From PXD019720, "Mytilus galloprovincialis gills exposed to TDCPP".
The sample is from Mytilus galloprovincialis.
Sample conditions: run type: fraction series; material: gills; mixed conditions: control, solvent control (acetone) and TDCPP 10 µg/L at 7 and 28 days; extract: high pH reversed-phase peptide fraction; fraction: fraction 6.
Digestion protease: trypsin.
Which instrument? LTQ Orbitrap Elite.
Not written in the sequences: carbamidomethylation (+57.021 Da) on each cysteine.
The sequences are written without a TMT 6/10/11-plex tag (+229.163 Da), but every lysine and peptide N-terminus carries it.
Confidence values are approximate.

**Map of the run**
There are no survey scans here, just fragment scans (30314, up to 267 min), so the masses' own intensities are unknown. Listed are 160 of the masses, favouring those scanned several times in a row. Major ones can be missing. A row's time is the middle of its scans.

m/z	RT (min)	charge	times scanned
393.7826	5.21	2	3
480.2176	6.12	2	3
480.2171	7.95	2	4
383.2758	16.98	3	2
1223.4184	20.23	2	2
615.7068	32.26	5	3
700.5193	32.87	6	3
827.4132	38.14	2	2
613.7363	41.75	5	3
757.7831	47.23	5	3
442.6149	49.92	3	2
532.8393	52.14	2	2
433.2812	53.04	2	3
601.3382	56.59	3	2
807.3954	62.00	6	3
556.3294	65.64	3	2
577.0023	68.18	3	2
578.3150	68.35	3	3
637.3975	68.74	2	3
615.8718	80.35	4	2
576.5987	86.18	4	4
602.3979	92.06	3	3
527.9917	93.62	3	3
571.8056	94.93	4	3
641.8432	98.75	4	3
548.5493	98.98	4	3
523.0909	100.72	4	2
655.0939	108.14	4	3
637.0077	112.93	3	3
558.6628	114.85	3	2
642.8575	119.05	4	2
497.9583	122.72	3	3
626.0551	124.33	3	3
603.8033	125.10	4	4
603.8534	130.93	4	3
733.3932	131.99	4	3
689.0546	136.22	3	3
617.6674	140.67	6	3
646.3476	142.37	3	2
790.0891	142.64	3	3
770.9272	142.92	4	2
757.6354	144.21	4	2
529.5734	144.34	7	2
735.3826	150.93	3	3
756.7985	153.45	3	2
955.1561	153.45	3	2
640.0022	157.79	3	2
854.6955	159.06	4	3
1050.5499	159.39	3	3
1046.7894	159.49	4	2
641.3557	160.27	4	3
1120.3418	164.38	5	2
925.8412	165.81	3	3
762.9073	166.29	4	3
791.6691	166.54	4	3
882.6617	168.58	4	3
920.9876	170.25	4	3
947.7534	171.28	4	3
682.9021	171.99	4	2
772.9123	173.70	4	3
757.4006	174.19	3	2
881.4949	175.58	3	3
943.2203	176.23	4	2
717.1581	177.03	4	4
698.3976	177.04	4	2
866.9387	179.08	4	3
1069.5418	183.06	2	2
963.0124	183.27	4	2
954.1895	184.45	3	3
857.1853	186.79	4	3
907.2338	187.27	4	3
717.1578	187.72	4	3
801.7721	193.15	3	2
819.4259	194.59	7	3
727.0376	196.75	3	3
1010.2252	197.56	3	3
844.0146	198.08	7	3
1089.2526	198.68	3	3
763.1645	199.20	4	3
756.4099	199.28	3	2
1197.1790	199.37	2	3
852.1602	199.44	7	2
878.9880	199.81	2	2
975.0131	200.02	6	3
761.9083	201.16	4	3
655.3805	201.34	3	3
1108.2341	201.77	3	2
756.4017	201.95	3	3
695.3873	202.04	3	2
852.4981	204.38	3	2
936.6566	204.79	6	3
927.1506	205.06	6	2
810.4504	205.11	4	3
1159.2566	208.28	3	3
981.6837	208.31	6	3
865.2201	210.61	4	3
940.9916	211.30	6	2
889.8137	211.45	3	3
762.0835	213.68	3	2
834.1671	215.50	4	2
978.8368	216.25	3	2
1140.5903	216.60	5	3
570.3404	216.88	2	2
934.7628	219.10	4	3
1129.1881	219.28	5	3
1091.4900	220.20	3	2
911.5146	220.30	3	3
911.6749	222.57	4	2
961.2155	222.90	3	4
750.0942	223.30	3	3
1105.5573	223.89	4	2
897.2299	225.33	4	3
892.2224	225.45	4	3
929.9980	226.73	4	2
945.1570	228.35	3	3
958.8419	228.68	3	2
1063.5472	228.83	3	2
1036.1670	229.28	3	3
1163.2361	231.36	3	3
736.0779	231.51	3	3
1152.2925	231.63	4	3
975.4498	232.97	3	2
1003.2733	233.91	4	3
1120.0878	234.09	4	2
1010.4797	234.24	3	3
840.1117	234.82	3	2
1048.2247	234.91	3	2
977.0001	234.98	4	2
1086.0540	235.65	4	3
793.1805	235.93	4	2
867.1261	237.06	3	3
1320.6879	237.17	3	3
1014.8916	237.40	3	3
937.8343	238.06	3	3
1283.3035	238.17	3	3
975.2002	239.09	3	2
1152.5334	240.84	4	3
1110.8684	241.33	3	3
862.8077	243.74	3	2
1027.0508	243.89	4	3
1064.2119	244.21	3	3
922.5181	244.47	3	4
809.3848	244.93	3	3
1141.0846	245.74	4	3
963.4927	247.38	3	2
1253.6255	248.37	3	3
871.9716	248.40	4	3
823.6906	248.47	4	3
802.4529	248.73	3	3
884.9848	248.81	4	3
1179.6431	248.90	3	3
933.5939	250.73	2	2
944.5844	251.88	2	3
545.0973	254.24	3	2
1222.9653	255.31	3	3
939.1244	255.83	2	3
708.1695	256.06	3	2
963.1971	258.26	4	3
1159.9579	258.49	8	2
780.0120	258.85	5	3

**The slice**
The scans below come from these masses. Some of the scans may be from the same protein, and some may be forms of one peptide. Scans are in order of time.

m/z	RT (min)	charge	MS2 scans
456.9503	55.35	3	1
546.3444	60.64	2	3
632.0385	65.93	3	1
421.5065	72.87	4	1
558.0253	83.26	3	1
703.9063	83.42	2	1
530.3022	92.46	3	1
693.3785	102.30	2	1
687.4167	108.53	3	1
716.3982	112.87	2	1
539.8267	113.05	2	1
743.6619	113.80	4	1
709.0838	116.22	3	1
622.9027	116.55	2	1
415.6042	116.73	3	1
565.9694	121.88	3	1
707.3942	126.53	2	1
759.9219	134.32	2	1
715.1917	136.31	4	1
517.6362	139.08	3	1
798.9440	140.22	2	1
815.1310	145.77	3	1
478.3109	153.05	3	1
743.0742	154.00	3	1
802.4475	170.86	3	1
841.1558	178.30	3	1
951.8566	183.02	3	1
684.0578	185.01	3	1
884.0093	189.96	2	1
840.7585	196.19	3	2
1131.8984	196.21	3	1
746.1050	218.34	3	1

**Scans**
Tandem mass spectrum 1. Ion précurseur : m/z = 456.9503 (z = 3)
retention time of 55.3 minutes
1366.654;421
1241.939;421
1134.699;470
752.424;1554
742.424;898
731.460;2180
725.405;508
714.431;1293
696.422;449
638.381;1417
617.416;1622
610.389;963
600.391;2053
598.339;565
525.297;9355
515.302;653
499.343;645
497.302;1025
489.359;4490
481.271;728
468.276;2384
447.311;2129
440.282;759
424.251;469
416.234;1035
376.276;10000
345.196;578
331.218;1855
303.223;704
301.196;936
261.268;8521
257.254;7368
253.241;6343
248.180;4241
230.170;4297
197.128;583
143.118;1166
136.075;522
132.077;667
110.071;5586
Interpretation: THGINQLK
Confidence in the match: firm
From: Ribosomal protein L15 (MGAL_10B017926, A0A8B6GIJ9)
Assigned peaks:
376.28	y1
489.36	y2
617.42	y3
731.46	y4
301.20	y6³⁺
331.22	b1
468.28	b2
525.30	b3
638.38	b4
752.42	b5
600.39	y3-NH3
714.43	y4-NH3
303.22	a1
440.28	a2
497.30	a3
610.39	a4
110.07	imm(H)
230.17	whole tag

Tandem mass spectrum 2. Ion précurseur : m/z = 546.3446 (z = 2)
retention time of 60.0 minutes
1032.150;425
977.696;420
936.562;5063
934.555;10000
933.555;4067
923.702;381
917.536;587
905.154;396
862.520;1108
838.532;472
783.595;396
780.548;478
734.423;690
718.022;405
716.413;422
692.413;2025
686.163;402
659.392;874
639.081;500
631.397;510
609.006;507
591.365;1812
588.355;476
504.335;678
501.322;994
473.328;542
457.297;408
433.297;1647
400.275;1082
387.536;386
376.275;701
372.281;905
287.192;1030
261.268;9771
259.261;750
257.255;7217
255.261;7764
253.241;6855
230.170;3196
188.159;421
Interpretation: GLTSAGK
Confidence in the match: firm
From: Ribosomal protein L15 (MGAL_10B017926, A0A8B6GIJ9)
Assigned peaks:
376.28	y1
433.30	y2
504.34	y3
591.37	y4
692.41	y5
287.19	b1
400.28	b2
501.32	b3
588.36	b4
659.39	b5
716.41	b6
372.28	a2
473.33	a3
631.40	a5
230.17	whole tag

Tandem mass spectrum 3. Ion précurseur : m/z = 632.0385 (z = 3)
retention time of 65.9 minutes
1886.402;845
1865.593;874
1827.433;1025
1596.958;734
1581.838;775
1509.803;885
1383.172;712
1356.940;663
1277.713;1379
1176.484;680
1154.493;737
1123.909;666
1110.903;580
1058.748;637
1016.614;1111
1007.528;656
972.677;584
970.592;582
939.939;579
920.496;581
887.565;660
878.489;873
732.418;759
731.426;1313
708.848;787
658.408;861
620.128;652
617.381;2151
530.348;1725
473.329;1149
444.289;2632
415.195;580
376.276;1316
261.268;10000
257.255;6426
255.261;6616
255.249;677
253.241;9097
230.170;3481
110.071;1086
Interpretation: KTQAEFNSGPK
Confidence in the match: firm
From: Adaptin ear-binding coat-associated protein 1/2 (MGAL_10B057998, A0A8B6GGL2)
Assigned peaks:
376.28	y1
473.33	y2
530.35	y3
617.38	y4
731.43	y5
878.49	y6
1007.53	y7
887.57	b4
444.29	b4²⁺
1016.61	b5
1277.71	b7
230.17	whole tag

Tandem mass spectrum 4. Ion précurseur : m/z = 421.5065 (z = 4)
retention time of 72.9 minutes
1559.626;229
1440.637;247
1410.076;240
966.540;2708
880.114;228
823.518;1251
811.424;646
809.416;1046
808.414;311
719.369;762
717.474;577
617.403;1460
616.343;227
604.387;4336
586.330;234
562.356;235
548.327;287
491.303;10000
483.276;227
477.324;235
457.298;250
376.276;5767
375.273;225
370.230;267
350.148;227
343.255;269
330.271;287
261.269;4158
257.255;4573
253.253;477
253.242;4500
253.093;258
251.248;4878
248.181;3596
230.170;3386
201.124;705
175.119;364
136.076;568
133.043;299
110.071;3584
Interpretation: unassigned

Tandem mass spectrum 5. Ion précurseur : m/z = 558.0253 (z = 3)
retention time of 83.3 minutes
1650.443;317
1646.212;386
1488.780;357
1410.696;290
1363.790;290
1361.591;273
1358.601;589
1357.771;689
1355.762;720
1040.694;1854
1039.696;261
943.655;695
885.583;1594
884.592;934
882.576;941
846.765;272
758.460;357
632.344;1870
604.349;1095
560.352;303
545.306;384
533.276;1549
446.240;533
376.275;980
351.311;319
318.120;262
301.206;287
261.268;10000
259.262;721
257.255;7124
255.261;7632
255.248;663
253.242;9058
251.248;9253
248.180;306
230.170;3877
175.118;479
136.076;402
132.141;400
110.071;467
Interpretation: SESVPPLKK
Confidence in the match: good
From: DNA-repair protein XRCC1 (MGAL_10B029532, A0A8B6CU36)
Assigned peaks:
376.28	y1
446.24	b2
533.28	b3
632.34	b4
604.35	a4
230.17	whole tag

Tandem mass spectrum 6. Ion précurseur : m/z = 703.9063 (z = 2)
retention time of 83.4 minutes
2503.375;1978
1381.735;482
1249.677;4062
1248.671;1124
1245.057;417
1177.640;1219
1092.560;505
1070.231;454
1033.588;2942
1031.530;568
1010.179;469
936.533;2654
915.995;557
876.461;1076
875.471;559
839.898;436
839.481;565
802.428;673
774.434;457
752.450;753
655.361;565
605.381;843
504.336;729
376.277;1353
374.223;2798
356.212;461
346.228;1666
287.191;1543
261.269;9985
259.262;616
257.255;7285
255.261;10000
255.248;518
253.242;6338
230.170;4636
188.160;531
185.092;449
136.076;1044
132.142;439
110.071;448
Interpretation: GSPPSFTQK
Confidence in the match: firm
From: non-specific serine/threonine protein kinase (MGAL_10B021125, A0A8B6EEP5)
Assigned peaks:
376.28	y1
504.34	y2
605.38	y3
752.45	y4
839.48	y5
936.53	y6
1033.59	y7
287.19	b1
374.22	b2
655.36	b5
802.43	b6
1031.53	b8
356.21	b2-H2O
346.23	a2
774.43	a6
230.17	whole tag

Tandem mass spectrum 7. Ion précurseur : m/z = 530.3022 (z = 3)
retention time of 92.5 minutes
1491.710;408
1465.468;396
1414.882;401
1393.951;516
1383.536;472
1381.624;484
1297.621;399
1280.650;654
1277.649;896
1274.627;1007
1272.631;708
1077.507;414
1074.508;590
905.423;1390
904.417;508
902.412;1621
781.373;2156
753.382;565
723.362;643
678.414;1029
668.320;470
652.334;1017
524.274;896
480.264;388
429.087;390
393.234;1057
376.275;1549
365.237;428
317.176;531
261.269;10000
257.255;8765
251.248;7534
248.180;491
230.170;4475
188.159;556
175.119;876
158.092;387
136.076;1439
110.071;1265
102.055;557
Interpretation: YMQEIYRK
Confidence in the match: firm
From: Ribosomal protein L15 (MGAL_10B017926, A0A8B6GIJ9)
Assigned peaks:
376.28	y1
393.23	b1
524.27	b2
652.33	b3
781.37	b4
678.41	y3-NH3
365.24	a1
753.38	a4
102.06	imm(E)
136.08	imm(Y)
230.17	whole tag

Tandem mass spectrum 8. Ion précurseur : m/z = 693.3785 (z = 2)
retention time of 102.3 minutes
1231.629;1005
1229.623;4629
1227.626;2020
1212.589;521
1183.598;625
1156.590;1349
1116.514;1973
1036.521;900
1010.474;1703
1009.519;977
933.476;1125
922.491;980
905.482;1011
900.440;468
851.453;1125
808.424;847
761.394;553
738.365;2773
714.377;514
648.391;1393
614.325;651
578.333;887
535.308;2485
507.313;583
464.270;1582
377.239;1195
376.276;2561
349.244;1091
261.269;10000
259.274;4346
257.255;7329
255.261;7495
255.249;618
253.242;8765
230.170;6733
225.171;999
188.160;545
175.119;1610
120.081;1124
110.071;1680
Interpretation: FSAICSDK
Confidence in the match: firm
From: Transcription elongation regulator 1 (MGAL_10B061028, A0A8B6FQY8)
Assigned peaks:
376.28	y1
578.33	y3
738.37	y4
851.45	y5
922.49	y6
1009.52	y7
377.24	b1
464.27	b2
535.31	b3
648.39	b4
808.42	b5
1010.47	b7
349.24	a1
507.31	a3
120.08	imm(F)
230.17	whole tag

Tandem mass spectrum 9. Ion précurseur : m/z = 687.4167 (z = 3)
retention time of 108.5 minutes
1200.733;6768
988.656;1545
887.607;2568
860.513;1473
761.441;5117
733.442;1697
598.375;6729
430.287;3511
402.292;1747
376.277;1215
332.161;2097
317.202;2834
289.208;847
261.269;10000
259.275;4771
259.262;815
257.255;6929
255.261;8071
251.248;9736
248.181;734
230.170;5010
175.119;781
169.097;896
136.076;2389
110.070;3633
Interpretation: SLPAYVPDTPGKK
Confidence in the match: firm
From: La-related protein 1 (MGAL_10B072691, A0A8B6HTX5)
Assigned peaks:
376.28	y1
887.61	y4
988.66	y5
1200.73	y7
317.20	b1
430.29	b2
598.38	b4
761.44	b5
860.51	b6
289.21	a1
402.29	a2
733.44	a5
332.16	int. PAY
136.08	imm(Y)
230.17	whole tag

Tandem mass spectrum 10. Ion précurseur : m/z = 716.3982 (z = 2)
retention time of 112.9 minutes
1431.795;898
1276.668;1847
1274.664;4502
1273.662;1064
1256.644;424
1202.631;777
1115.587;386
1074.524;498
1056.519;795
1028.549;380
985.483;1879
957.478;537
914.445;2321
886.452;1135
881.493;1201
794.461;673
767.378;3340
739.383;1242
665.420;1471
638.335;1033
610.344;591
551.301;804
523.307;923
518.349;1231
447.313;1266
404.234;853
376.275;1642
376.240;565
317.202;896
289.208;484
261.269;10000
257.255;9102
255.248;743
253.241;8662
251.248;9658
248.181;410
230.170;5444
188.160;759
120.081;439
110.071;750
Interpretation: SSFSEFAAK
Confidence in the match: firm
From: Transcription elongation regulator 1 (MGAL_10B061028, A0A8B6FQY8)
Assigned peaks:
376.28	y1
447.31	y2
518.35	y3
665.42	y4
794.46	y5
881.49	y6
1115.59	y8
317.20	b1
404.23	b2
551.30	b3
638.34	b4
767.38	b5
914.45	b6
985.48	b7
1056.52	b8
289.21	a1
376.24	a2
523.31	a3
610.34	a4
739.38	a5
886.45	a6
1431.80	p
120.08	imm(F)
230.17	whole tag

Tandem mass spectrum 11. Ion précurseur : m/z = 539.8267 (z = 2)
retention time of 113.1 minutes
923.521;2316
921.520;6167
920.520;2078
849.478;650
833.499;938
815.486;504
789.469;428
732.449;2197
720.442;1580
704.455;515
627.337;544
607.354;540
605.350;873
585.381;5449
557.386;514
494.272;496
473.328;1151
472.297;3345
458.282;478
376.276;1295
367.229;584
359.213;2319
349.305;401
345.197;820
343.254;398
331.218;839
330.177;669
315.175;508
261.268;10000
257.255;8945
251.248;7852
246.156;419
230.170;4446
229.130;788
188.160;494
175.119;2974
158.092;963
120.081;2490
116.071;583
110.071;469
Interpretation: ELIFTAR
Confidence in the match: firm
From: Methylglutaconyl-CoA hydratase (MGAL_10B074848, A0A8B6DNE4)
Assigned peaks:
175.12	y1
246.16	y2
494.27	y4
607.35	y5
720.44	y6
359.21	b1
472.30	b2
585.38	b3
732.45	b4
833.50	b5
158.09	y1-NH3
229.13	y2-NH3
330.18	y3-NH3
815.49	b5-H2O
331.22	a1
557.39	a3
704.46	a4
120.08	imm(F)
230.17	whole tag

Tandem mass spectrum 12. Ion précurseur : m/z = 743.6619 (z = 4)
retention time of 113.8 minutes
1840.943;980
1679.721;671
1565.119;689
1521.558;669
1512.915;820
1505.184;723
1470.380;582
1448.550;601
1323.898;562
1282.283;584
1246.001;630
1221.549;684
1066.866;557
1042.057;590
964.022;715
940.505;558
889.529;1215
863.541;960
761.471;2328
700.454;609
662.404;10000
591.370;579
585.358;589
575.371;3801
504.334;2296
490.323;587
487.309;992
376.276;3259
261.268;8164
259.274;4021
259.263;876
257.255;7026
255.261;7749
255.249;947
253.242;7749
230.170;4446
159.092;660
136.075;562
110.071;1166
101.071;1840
Interpretation: KFEFQPYRGDEVQQVSAQK
Confidence in the match: good
From: SLIT-ROBO Rho GTPase activating protein (MGAL_10B058231, A0A8B6C944)
Assigned peaks:
376.28	y1
504.33	y2
575.37	y3
662.40	y4
761.47	y5
889.53	y6
863.54	b3
1042.06	b13²⁺
487.31	y2-NH3
101.07	imm(Q)
136.08	imm(Y)
230.17	whole tag

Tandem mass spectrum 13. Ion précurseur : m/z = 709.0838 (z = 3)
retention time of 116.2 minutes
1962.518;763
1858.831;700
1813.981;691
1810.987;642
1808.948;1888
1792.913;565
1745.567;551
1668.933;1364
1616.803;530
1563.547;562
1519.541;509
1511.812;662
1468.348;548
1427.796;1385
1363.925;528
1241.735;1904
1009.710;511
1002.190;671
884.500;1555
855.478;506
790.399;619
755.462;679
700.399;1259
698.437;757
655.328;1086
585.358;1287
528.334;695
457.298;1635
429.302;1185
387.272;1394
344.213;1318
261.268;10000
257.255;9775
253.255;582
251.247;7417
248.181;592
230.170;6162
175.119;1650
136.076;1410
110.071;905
Interpretation: NIAGLGEPSKPTDVIR
Confidence in the match: firm
From: non-specific serine/threonine protein kinase (MGAL_10B021125, A0A8B6EEP5)
Assigned peaks:
175.12	y1
387.27	y3
700.40	y6
1241.74	y9
1427.80	y11
1668.93	y14
344.21	b1
457.30	b2
528.33	b3
585.36	b4
698.44	b5
755.46	b6
884.50	b7
429.30	a2
855.48	int. PSKPTD
230.17	whole tag

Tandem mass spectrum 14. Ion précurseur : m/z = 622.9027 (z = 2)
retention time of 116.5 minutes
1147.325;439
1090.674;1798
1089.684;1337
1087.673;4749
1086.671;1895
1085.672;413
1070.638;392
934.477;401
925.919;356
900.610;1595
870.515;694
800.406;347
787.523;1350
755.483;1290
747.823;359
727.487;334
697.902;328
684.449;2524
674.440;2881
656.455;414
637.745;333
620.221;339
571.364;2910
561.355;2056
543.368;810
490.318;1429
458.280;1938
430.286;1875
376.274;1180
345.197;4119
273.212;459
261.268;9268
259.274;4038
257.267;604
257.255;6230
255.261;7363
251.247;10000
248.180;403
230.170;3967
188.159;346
Interpretation: DILLANK
Confidence in the match: firm
From: 60S acidic ribosomal protein P0 (p0, B6ZCB2)
Assigned peaks:
376.27	y1
490.32	y2
561.36	y3
674.44	y4
787.52	y5
900.61	y6
345.20	b1
458.28	b2
571.36	b3
684.45	b4
755.48	b5
430.29	a2
543.37	a3
656.46	a4
727.49	a5
230.17	whole tag

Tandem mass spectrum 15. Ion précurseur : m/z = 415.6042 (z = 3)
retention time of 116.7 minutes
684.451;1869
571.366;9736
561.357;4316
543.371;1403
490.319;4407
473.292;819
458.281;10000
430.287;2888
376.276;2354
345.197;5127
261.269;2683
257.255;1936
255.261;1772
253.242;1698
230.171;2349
The same neutral mass as scan 14, in a different charge state and at about the same time. Recurring here: scan 14's b1, b2, b3, b4, y1, y2 and y3.
Interpretation: DILLANK
Confidence in the match: firm
From: 60S acidic ribosomal protein P0 (p0, B6ZCB2)
Assigned peaks:
376.28	y1
490.32	y2
561.36	y3
345.20	b1
458.28	b2
571.37	b3
684.45	b4
473.29	y2-NH3
430.29	a2
543.37	a3
230.17	whole tag

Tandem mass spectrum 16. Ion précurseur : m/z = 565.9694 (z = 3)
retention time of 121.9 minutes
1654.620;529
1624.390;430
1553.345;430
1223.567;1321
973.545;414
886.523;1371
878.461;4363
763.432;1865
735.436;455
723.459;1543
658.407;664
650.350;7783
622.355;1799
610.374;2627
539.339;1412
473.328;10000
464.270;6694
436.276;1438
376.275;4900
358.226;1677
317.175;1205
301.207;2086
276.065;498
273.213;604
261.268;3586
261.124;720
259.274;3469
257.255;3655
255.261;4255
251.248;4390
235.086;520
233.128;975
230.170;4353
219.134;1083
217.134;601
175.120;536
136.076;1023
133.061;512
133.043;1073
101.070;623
Interpretation: AYWIDCGQPK
Confidence in the match: firm
From: lysozyme (MGAL_10B079297, A0A8B6D5E9)
Assigned peaks:
376.28	y1
473.33	y2
658.41	y4
301.21	b1
464.27	b2
650.35	b3
763.43	b4
878.46	b5
1223.57	b8
273.21	a1
436.28	a2
622.36	a3
735.44	a4
276.07	int. DC
101.07	imm(Q)
133.04	imm(C(cam))
136.08	imm(Y)
230.17	whole tag

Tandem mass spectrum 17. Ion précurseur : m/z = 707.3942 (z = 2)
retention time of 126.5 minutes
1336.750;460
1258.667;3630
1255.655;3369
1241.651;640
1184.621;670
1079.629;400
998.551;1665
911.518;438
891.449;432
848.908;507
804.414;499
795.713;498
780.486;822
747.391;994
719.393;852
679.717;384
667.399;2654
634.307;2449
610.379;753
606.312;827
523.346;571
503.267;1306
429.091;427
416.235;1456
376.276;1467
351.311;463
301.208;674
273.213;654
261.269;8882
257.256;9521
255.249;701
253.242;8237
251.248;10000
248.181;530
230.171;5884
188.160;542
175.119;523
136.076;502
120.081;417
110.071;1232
Interpretation: ADSMIGSFK
Confidence in the match: firm
From: C2 domain-containing protein (MGAL_10B020793, A0A8B6DMF0)
Assigned peaks:
376.28	y1
523.35	y2
610.38	y3
667.40	y4
780.49	y5
911.52	y6
998.55	y7
301.21	b1
416.24	b2
503.27	b3
634.31	b4
747.39	b5
804.41	b6
891.45	b7
273.21	a1
606.31	a4
719.39	a5
120.08	imm(F)
230.17	whole tag

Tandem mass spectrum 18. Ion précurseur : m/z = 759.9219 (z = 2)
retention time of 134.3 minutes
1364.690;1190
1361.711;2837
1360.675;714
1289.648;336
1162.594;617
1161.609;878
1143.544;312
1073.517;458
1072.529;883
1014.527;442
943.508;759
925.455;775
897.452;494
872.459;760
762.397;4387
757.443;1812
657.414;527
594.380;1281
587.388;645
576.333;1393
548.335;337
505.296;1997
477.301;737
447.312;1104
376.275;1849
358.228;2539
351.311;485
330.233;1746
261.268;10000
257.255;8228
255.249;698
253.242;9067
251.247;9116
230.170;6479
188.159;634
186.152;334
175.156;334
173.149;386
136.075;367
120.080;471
Interpretation: QFAADYFAK
Confidence in the match: firm
From: cAMP-dependent protein kinase type II regulatory subunit (MGAL_10B090959, A0A8B6D8K5)
Assigned peaks:
376.28	y1
447.31	y2
594.38	y3
757.44	y4
943.51	y6
1161.61	y8
358.23	b1
505.30	b2
576.33	b3
762.40	b5
925.46	b6
1072.53	b7
330.23	a1
477.30	a2
548.34	a3
120.08	imm(F)
136.08	imm(Y)
230.17	whole tag

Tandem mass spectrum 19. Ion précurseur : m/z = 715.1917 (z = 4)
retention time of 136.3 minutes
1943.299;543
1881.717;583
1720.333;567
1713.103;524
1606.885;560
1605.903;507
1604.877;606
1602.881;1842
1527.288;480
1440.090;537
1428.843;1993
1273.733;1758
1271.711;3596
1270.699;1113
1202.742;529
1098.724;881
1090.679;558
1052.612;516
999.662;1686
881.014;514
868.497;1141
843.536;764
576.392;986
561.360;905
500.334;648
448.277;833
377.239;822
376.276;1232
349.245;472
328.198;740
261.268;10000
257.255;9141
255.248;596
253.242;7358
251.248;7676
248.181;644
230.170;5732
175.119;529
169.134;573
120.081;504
Interpretation: AVKLEVPVGSN[Deamidated]LTEDKIK
Confidence in the match: tentative
From: ATP-citrate synthase (MGAL_10B008351, A0A8B6DV70), if the peptide is right
Assigned peaks:
376.28	y1
1090.68	y5
999.66	b5
500.33	b5²⁺
1098.72	b6
230.17	whole tag

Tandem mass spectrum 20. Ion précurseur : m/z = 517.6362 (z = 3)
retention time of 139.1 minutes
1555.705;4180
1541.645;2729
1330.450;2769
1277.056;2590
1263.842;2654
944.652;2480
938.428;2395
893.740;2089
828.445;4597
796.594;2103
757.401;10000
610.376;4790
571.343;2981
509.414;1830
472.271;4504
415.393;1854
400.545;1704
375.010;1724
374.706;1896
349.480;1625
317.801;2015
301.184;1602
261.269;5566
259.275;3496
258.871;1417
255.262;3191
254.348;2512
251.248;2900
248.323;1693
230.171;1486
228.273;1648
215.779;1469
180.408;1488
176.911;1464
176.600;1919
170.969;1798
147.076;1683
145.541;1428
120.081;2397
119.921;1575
Interpretation: QNVADALFSK
Confidence in the match: firm
From: cAMP-dependent protein kinase type II regulatory subunit (MGAL_10B090959, A0A8B6D8K5)
Assigned peaks:
610.38	y3
472.27	b2
571.34	b3
757.40	b5
828.45	b6
120.08	imm(F)
230.17	whole tag

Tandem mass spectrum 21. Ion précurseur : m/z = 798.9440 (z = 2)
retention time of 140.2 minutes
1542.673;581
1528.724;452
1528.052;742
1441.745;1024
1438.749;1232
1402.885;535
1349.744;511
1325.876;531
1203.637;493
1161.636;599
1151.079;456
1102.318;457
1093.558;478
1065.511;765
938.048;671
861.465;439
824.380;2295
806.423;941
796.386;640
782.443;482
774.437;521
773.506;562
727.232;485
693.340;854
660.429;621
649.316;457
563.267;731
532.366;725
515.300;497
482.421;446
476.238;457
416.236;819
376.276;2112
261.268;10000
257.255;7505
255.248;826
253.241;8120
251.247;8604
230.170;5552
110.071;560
Interpretation: MDSNFLQGVK
Confidence in the match: good
From: C2 domain-containing protein (MGAL_10B020793, A0A8B6DMF0)
Assigned peaks:
376.28	y1
532.37	y3
660.43	y4
773.51	y5
476.24	b2
563.27	b3
824.38	b5
796.39	a5
230.17	whole tag

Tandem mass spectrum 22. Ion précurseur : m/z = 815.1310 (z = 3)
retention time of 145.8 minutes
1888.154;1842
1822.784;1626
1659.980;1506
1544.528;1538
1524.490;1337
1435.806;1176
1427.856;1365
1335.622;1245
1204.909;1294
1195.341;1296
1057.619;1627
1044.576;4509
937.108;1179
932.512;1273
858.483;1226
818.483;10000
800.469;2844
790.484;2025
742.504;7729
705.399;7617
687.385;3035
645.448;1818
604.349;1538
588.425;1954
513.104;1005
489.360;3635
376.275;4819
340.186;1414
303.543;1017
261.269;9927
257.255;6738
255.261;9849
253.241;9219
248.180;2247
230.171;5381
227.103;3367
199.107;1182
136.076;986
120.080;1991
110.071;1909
Interpretation: STVSTIPEIASASNNPGVLK
Confidence in the match: firm
From: PH domain-containing protein (MGAL_10B059116, A0A8B6G8F8)
Assigned peaks:
376.28	y1
489.36	y2
588.43	y3
645.45	y4
742.50	y5
1057.62	y8
604.35	b4
705.40	b5
818.48	b6
1044.58	b8
687.39	b5-H2O
800.47	b6-H2O
790.48	a6
199.11	int. PE-CO
227.10	int. PE
340.19	int. IPE
230.17	whole tag

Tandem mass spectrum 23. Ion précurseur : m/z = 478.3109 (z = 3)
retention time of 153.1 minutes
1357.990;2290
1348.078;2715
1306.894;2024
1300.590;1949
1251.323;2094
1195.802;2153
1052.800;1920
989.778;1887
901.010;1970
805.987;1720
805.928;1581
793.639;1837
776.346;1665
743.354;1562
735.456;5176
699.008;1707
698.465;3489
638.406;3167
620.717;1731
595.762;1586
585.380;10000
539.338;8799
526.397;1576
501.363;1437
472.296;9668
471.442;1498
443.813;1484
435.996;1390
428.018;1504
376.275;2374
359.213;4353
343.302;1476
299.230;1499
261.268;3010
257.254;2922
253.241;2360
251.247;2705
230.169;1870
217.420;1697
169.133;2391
Interpretation: EILIPVYK
Confidence in the match: firm
From: ATP-citrate synthase (MGAL_10B008351, A0A8B6DV70)
Assigned peaks:
376.28	y1
539.34	y2
638.41	y3
735.46	y4
359.21	b1
472.30	b2
585.38	b3
698.47	b4
230.17	whole tag

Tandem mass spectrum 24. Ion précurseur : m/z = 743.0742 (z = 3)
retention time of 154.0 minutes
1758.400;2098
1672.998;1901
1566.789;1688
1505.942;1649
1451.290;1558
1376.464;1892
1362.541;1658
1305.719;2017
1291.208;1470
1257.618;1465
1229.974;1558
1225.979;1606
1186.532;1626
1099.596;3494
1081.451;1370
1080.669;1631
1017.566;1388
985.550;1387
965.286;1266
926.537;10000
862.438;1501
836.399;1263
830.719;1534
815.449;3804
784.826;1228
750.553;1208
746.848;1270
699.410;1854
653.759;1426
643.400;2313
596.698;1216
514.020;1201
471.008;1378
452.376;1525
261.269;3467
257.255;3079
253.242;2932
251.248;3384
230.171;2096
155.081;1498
Interpretation: TALQGDLGNMAPGLSVQAVR
Confidence in the match: good
From: Band 7 domain-containing protein (MGAL_10B043190, A0A8B6GGD0)
Assigned peaks:
926.54	y9
643.40	b4
815.45	b6
985.55	b8
1099.60	b9
1566.79	y16-H2O
230.17	whole tag

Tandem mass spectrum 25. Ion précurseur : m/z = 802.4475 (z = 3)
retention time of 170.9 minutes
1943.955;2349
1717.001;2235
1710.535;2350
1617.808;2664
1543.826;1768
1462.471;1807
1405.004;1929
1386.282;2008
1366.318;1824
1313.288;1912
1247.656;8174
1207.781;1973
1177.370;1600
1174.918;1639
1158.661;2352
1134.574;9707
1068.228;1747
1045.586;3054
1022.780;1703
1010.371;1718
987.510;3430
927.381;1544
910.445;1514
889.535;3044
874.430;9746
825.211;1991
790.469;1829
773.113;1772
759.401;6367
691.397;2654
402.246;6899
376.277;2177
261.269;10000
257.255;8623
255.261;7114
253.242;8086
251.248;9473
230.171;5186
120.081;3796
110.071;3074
Interpretation: KNSPCILFIDEIDAVGR
Confidence in the match: firm
From: AFG3 family protein (MGAL_10B040840, A0A8B6DJM9)
Assigned peaks:
402.25	y4
759.40	y7
874.43	y8
987.51	y9
1134.57	y10
1247.66	y11
1617.81	y14
1045.59	b5
1158.66	b6
120.08	imm(F)
230.17	whole tag

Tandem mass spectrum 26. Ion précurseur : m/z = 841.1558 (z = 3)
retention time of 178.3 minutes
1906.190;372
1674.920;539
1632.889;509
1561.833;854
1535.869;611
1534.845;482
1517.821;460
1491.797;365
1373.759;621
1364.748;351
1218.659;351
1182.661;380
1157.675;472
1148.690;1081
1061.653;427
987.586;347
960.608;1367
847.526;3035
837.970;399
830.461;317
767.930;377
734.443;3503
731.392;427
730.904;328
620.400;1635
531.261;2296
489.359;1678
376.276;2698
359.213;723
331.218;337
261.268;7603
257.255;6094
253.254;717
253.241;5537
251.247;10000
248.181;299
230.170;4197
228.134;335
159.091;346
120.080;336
Interpretation: EGDKVGLSESTLLNMLK
Confidence in the match: firm
From: 60S acidic ribosomal protein P0 (p0, B6ZCB2)
Assigned peaks:
376.28	y1
489.36	y2
620.40	y3
734.44	y4
847.53	y5
960.61	y6
1061.65	y7
1148.69	y8
1364.75	y10
767.93	y12²⁺
359.21	b1
531.26	b3
987.59	b5
1157.68	b7
1373.76	b9
730.90	b10²⁺
1561.83	b11
1674.92	b12
837.97	b12²⁺
1517.82	y12-NH3
331.22	a1
230.17	whole tag

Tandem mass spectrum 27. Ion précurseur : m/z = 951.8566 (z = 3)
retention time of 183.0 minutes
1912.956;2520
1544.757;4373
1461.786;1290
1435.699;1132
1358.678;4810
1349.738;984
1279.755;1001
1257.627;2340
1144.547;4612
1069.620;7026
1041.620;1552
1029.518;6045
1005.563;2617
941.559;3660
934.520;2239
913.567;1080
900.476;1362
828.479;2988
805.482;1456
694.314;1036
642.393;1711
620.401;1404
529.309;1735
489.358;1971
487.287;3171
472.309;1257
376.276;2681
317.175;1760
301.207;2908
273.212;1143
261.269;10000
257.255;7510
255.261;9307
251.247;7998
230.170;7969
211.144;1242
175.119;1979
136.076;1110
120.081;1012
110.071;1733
Interpretation: AWPKPSALWTIDEEELPSVAR
Confidence in the match: firm
From: non-specific serine/threonine protein kinase (MGAL_10B021125, A0A8B6EEP5)
Assigned peaks:
175.12	y1
529.31	y5
642.39	y6
900.48	y8
1029.52	y9
1144.55	y10
1257.63	y11
1358.68	y12
1544.76	y13
1912.96	y17
301.21	b1
487.29	b2
273.21	a1
230.17	whole tag

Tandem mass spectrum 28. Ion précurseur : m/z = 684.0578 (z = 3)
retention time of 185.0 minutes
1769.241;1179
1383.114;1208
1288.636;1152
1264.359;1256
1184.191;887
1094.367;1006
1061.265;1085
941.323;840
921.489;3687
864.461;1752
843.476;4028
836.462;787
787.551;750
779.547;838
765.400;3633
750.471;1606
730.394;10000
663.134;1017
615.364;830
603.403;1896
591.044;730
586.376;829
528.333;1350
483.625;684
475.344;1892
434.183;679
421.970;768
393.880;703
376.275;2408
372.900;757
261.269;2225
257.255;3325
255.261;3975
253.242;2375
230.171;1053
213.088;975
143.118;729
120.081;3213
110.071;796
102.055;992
Interpretation: ANISDILTNEFQVK
Confidence in the match: firm
From: non-specific serine/threonine protein kinase (MGAL_10B021125, A0A8B6EEP5)
Assigned peaks:
376.28	y1
475.34	y2
603.40	y3
750.47	y4
528.33	b3
615.36	b4
730.39	b5
843.48	b6
586.38	y3-NH3
102.06	imm(E)
120.08	imm(F)
230.17	whole tag

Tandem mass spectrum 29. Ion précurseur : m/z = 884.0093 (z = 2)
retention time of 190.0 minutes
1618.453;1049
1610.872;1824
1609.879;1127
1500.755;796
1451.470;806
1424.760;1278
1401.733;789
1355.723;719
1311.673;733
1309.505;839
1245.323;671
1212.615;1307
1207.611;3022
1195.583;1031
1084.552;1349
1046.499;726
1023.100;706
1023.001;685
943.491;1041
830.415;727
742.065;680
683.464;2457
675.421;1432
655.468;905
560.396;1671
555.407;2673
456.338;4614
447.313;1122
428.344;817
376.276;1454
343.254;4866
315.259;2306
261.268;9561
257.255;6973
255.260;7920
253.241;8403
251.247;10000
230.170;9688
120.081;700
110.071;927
Interpretation: ILVQYMDDLAK
Confidence in the match: firm
From: Transcription elongation regulator 1 (MGAL_10B061028, A0A8B6FQY8)
Assigned peaks:
376.28	y1
447.31	y2
560.40	y3
675.42	y4
1084.55	y7
1212.62	y8
1311.67	y9
1424.76	y10
343.25	b1
456.34	b2
555.41	b3
683.46	b4
1207.61	b8
1195.58	y8-NH3
315.26	a1
428.34	a2
655.47	a4
230.17	whole tag

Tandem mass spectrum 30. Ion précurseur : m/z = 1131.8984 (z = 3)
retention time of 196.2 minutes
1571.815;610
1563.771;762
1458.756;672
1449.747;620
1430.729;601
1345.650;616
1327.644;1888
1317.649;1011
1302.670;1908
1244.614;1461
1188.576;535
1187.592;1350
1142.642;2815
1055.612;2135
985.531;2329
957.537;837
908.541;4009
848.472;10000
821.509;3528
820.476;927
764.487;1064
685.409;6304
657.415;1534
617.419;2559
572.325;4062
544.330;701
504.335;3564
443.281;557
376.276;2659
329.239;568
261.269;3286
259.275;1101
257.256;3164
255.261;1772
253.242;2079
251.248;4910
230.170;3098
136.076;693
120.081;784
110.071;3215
Interpretation: VNEIYHSDGTLLDGSNFCSFSGFLQK
Confidence in the match: firm
From: C1q domain-containing protein (MGAL_10B058542, A0A8B6DVP0)
Assigned peaks:
376.28	y1
504.34	y2
617.42	y3
764.49	y4
821.51	y5
908.54	y6
1055.61	y7
1142.64	y8
1302.67	y9
1449.75	y10
1563.77	y11
329.24	b1
443.28	b2
572.33	b3
685.41	b4
848.47	b5
985.53	b6
1187.59	b8
1244.61	b9
1345.65	b10
1458.76	b11
1571.82	b12
1327.64	b10-H2O
544.33	a3
657.42	a4
820.48	a5
957.54	a6
110.07	imm(H)
120.08	imm(F)
136.08	imm(Y)
230.17	whole tag

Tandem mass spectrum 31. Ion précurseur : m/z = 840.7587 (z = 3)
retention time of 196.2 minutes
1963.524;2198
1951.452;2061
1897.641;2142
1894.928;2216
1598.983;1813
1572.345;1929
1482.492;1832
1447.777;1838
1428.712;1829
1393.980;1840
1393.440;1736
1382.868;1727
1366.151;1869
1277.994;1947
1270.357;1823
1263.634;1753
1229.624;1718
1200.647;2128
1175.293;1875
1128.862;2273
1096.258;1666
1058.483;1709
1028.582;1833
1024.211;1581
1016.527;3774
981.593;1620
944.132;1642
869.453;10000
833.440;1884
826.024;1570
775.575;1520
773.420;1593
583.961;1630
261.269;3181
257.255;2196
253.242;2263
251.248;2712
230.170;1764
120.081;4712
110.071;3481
Interpretation: IPNEADFLAVYSTSPGYGSFR
Confidence in the match: tentative
From: Caspase 3 (MGAL_10B031805, A0A8B6H6P2), if the peptide is right
Assigned peaks:
1058.48	y10
869.45	b6
1016.53	b7
1200.65	b9
120.08	imm(F)
230.17	whole tag

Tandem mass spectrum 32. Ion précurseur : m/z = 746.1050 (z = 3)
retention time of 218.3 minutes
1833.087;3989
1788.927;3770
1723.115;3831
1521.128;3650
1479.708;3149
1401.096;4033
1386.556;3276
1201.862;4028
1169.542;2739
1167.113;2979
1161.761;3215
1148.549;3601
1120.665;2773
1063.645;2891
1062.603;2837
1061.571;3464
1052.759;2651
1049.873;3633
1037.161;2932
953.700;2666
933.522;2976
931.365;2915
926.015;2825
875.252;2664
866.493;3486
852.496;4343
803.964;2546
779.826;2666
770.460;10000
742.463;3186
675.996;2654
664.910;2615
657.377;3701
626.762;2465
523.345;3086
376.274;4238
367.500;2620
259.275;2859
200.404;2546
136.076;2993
Interpretation: GQELLYAGIPITDIFK
Confidence in the match: good
From: ATP-citrate synthase (MGAL_10B008351, A0A8B6DV70)
Assigned peaks:
376.27	y1
523.35	y2
852.50	y5
657.38	b4
770.46	b5
933.52	b6
1061.57	b8
742.46	a5
136.08	imm(Y)

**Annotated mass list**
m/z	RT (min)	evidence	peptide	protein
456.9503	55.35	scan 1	THGINQLK	Ribosomal protein L15 (A0A8B6GIJ9)
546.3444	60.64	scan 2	GLTSAGK	Ribosomal protein L15 (A0A8B6GIJ9)
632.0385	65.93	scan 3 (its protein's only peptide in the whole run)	KTQAEFNSGPK	Adaptin ear-binding coat-associated protein 1/2 (A0A8B6GGL2) (rests on one peptide)
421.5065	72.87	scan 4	unknown	-
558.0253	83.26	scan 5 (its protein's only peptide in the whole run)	SESVPPLKK	DNA-repair protein XRCC1 (A0A8B6CU36) (rests on one peptide)
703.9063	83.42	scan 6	GSPPSFTQK	non-specific serine/threonine protein kinase (A0A8B6EEP5)
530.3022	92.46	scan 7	YMQEIYRK	Ribosomal protein L15 (A0A8B6GIJ9)
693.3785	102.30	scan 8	FSAICSDK	Transcription elongation regulator 1 (A0A8B6FQY8)
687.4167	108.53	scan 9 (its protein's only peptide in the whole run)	SLPAYVPDTPGKK	La-related protein 1 (A0A8B6HTX5) (rests on one peptide)
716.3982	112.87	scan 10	SSFSEFAAK	Transcription elongation regulator 1 (A0A8B6FQY8)
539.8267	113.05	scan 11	ELIFTAR	Methylglutaconyl-CoA hydratase (A0A8B6DNE4)
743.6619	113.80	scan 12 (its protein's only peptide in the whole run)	KFEFQPYRGDEVQQVSAQK	SLIT-ROBO Rho GTPase activating protein (A0A8B6C944) (rests on one peptide)
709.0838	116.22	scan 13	NIAGLGEPSKPTDVIR	non-specific serine/threonine protein kinase (A0A8B6EEP5)
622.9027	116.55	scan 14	DILLANK	60S acidic ribosomal protein P0 (B6ZCB2)
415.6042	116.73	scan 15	DILLANK	60S acidic ribosomal protein P0 (B6ZCB2)
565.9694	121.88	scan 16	AYWIDCGQPK	lysozyme (A0A8B6D5E9)
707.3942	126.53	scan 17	ADSMIGSFK	C2 domain-containing protein (A0A8B6DMF0)
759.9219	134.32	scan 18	QFAADYFAK	cAMP-dependent protein kinase type II regulatory subunit (A0A8B6D8K5)
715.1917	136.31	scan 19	AVKLEVPVGSN[Deamidated]LTEDKIK (uncertain)	ATP-citrate synthase (A0A8B6DV70), if the peptide is right
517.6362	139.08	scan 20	QNVADALFSK	cAMP-dependent protein kinase type II regulatory subunit (A0A8B6D8K5)
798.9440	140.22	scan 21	MDSNFLQGVK	C2 domain-containing protein (A0A8B6DMF0)
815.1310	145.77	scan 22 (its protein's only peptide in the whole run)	STVSTIPEIASASNNPGVLK	PH domain-containing protein (A0A8B6G8F8) (rests on one peptide)
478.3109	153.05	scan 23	EILIPVYK	ATP-citrate synthase (A0A8B6DV70)
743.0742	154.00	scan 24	TALQGDLGNMAPGLSVQAVR	Band 7 domain-containing protein (A0A8B6GGD0)
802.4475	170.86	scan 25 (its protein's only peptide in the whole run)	KNSPCILFIDEIDAVGR	AFG3 family protein (A0A8B6DJM9) (rests on one peptide)
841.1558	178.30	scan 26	EGDKVGLSESTLLNMLK	60S acidic ribosomal protein P0 (B6ZCB2)
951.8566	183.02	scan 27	AWPKPSALWTIDEEELPSVAR	non-specific serine/threonine protein kinase (A0A8B6EEP5)
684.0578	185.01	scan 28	ANISDILTNEFQVK	non-specific serine/threonine protein kinase (A0A8B6EEP5)
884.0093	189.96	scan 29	ILVQYMDDLAK	Transcription elongation regulator 1 (A0A8B6FQY8)
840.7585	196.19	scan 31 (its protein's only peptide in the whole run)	IPNEADFLAVYSTSPGYGSFR (uncertain)	Caspase 3 (A0A8B6H6P2), if the peptide is right (rests on one peptide)
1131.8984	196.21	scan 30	VNEIYHSDGTLLDGSNFCSFSGFLQK	C1q domain-containing protein (A0A8B6DVP0)
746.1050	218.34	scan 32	GQELLYAGIPITDIFK	ATP-citrate synthase (A0A8B6DV70)

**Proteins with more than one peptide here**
- Scans 1, 2 and 7: 3 peptides of Ribosomal protein L15 (MGAL_10B017926, A0A8B6GIJ9). These scans cover residues 12-19, 92-99 and 169-175 of its 210 residues.
- Scans 6, 13, 27 and 28: 4 peptides of non-specific serine/threonine protein kinase (MGAL_10B021125, A0A8B6EEP5). These scans cover residues 666-674, 2493-2513, 2711-2724 and 3037-3052 of its 4830 residues.
- Scans 8, 10 and 29: 3 peptides of Transcription elongation regulator 1 (MGAL_10B061028, A0A8B6FQY8). These scans cover residues 628-636, 883-890 and 961-971 of its 988 residues.
- Scans 14, 15 and 26: 2 peptides of 60S acidic ribosomal protein P0 (p0, B6ZCB2). These scans cover residues 100-106 and 163-179 of its 315 residues.
- Scans 17 and 21: 2 peptides of C2 domain-containing protein (MGAL_10B020793, A0A8B6DMF0). These scans cover residues 287-295 and 387-396 of its 1036 residues.
- Scans 18 and 20: 2 peptides of cAMP-dependent protein kinase type II regulatory subunit (MGAL_10B090959, A0A8B6D8K5). These scans cover residues 30-38 and 257-266 of its 385 residues.
- Scans 23 and 32: 2 peptides of ATP-citrate synthase (MGAL_10B008351, A0A8B6DV70). These scans cover residues 533-540 and 835-850 of its 1095 residues. Scan 19 may belong here too.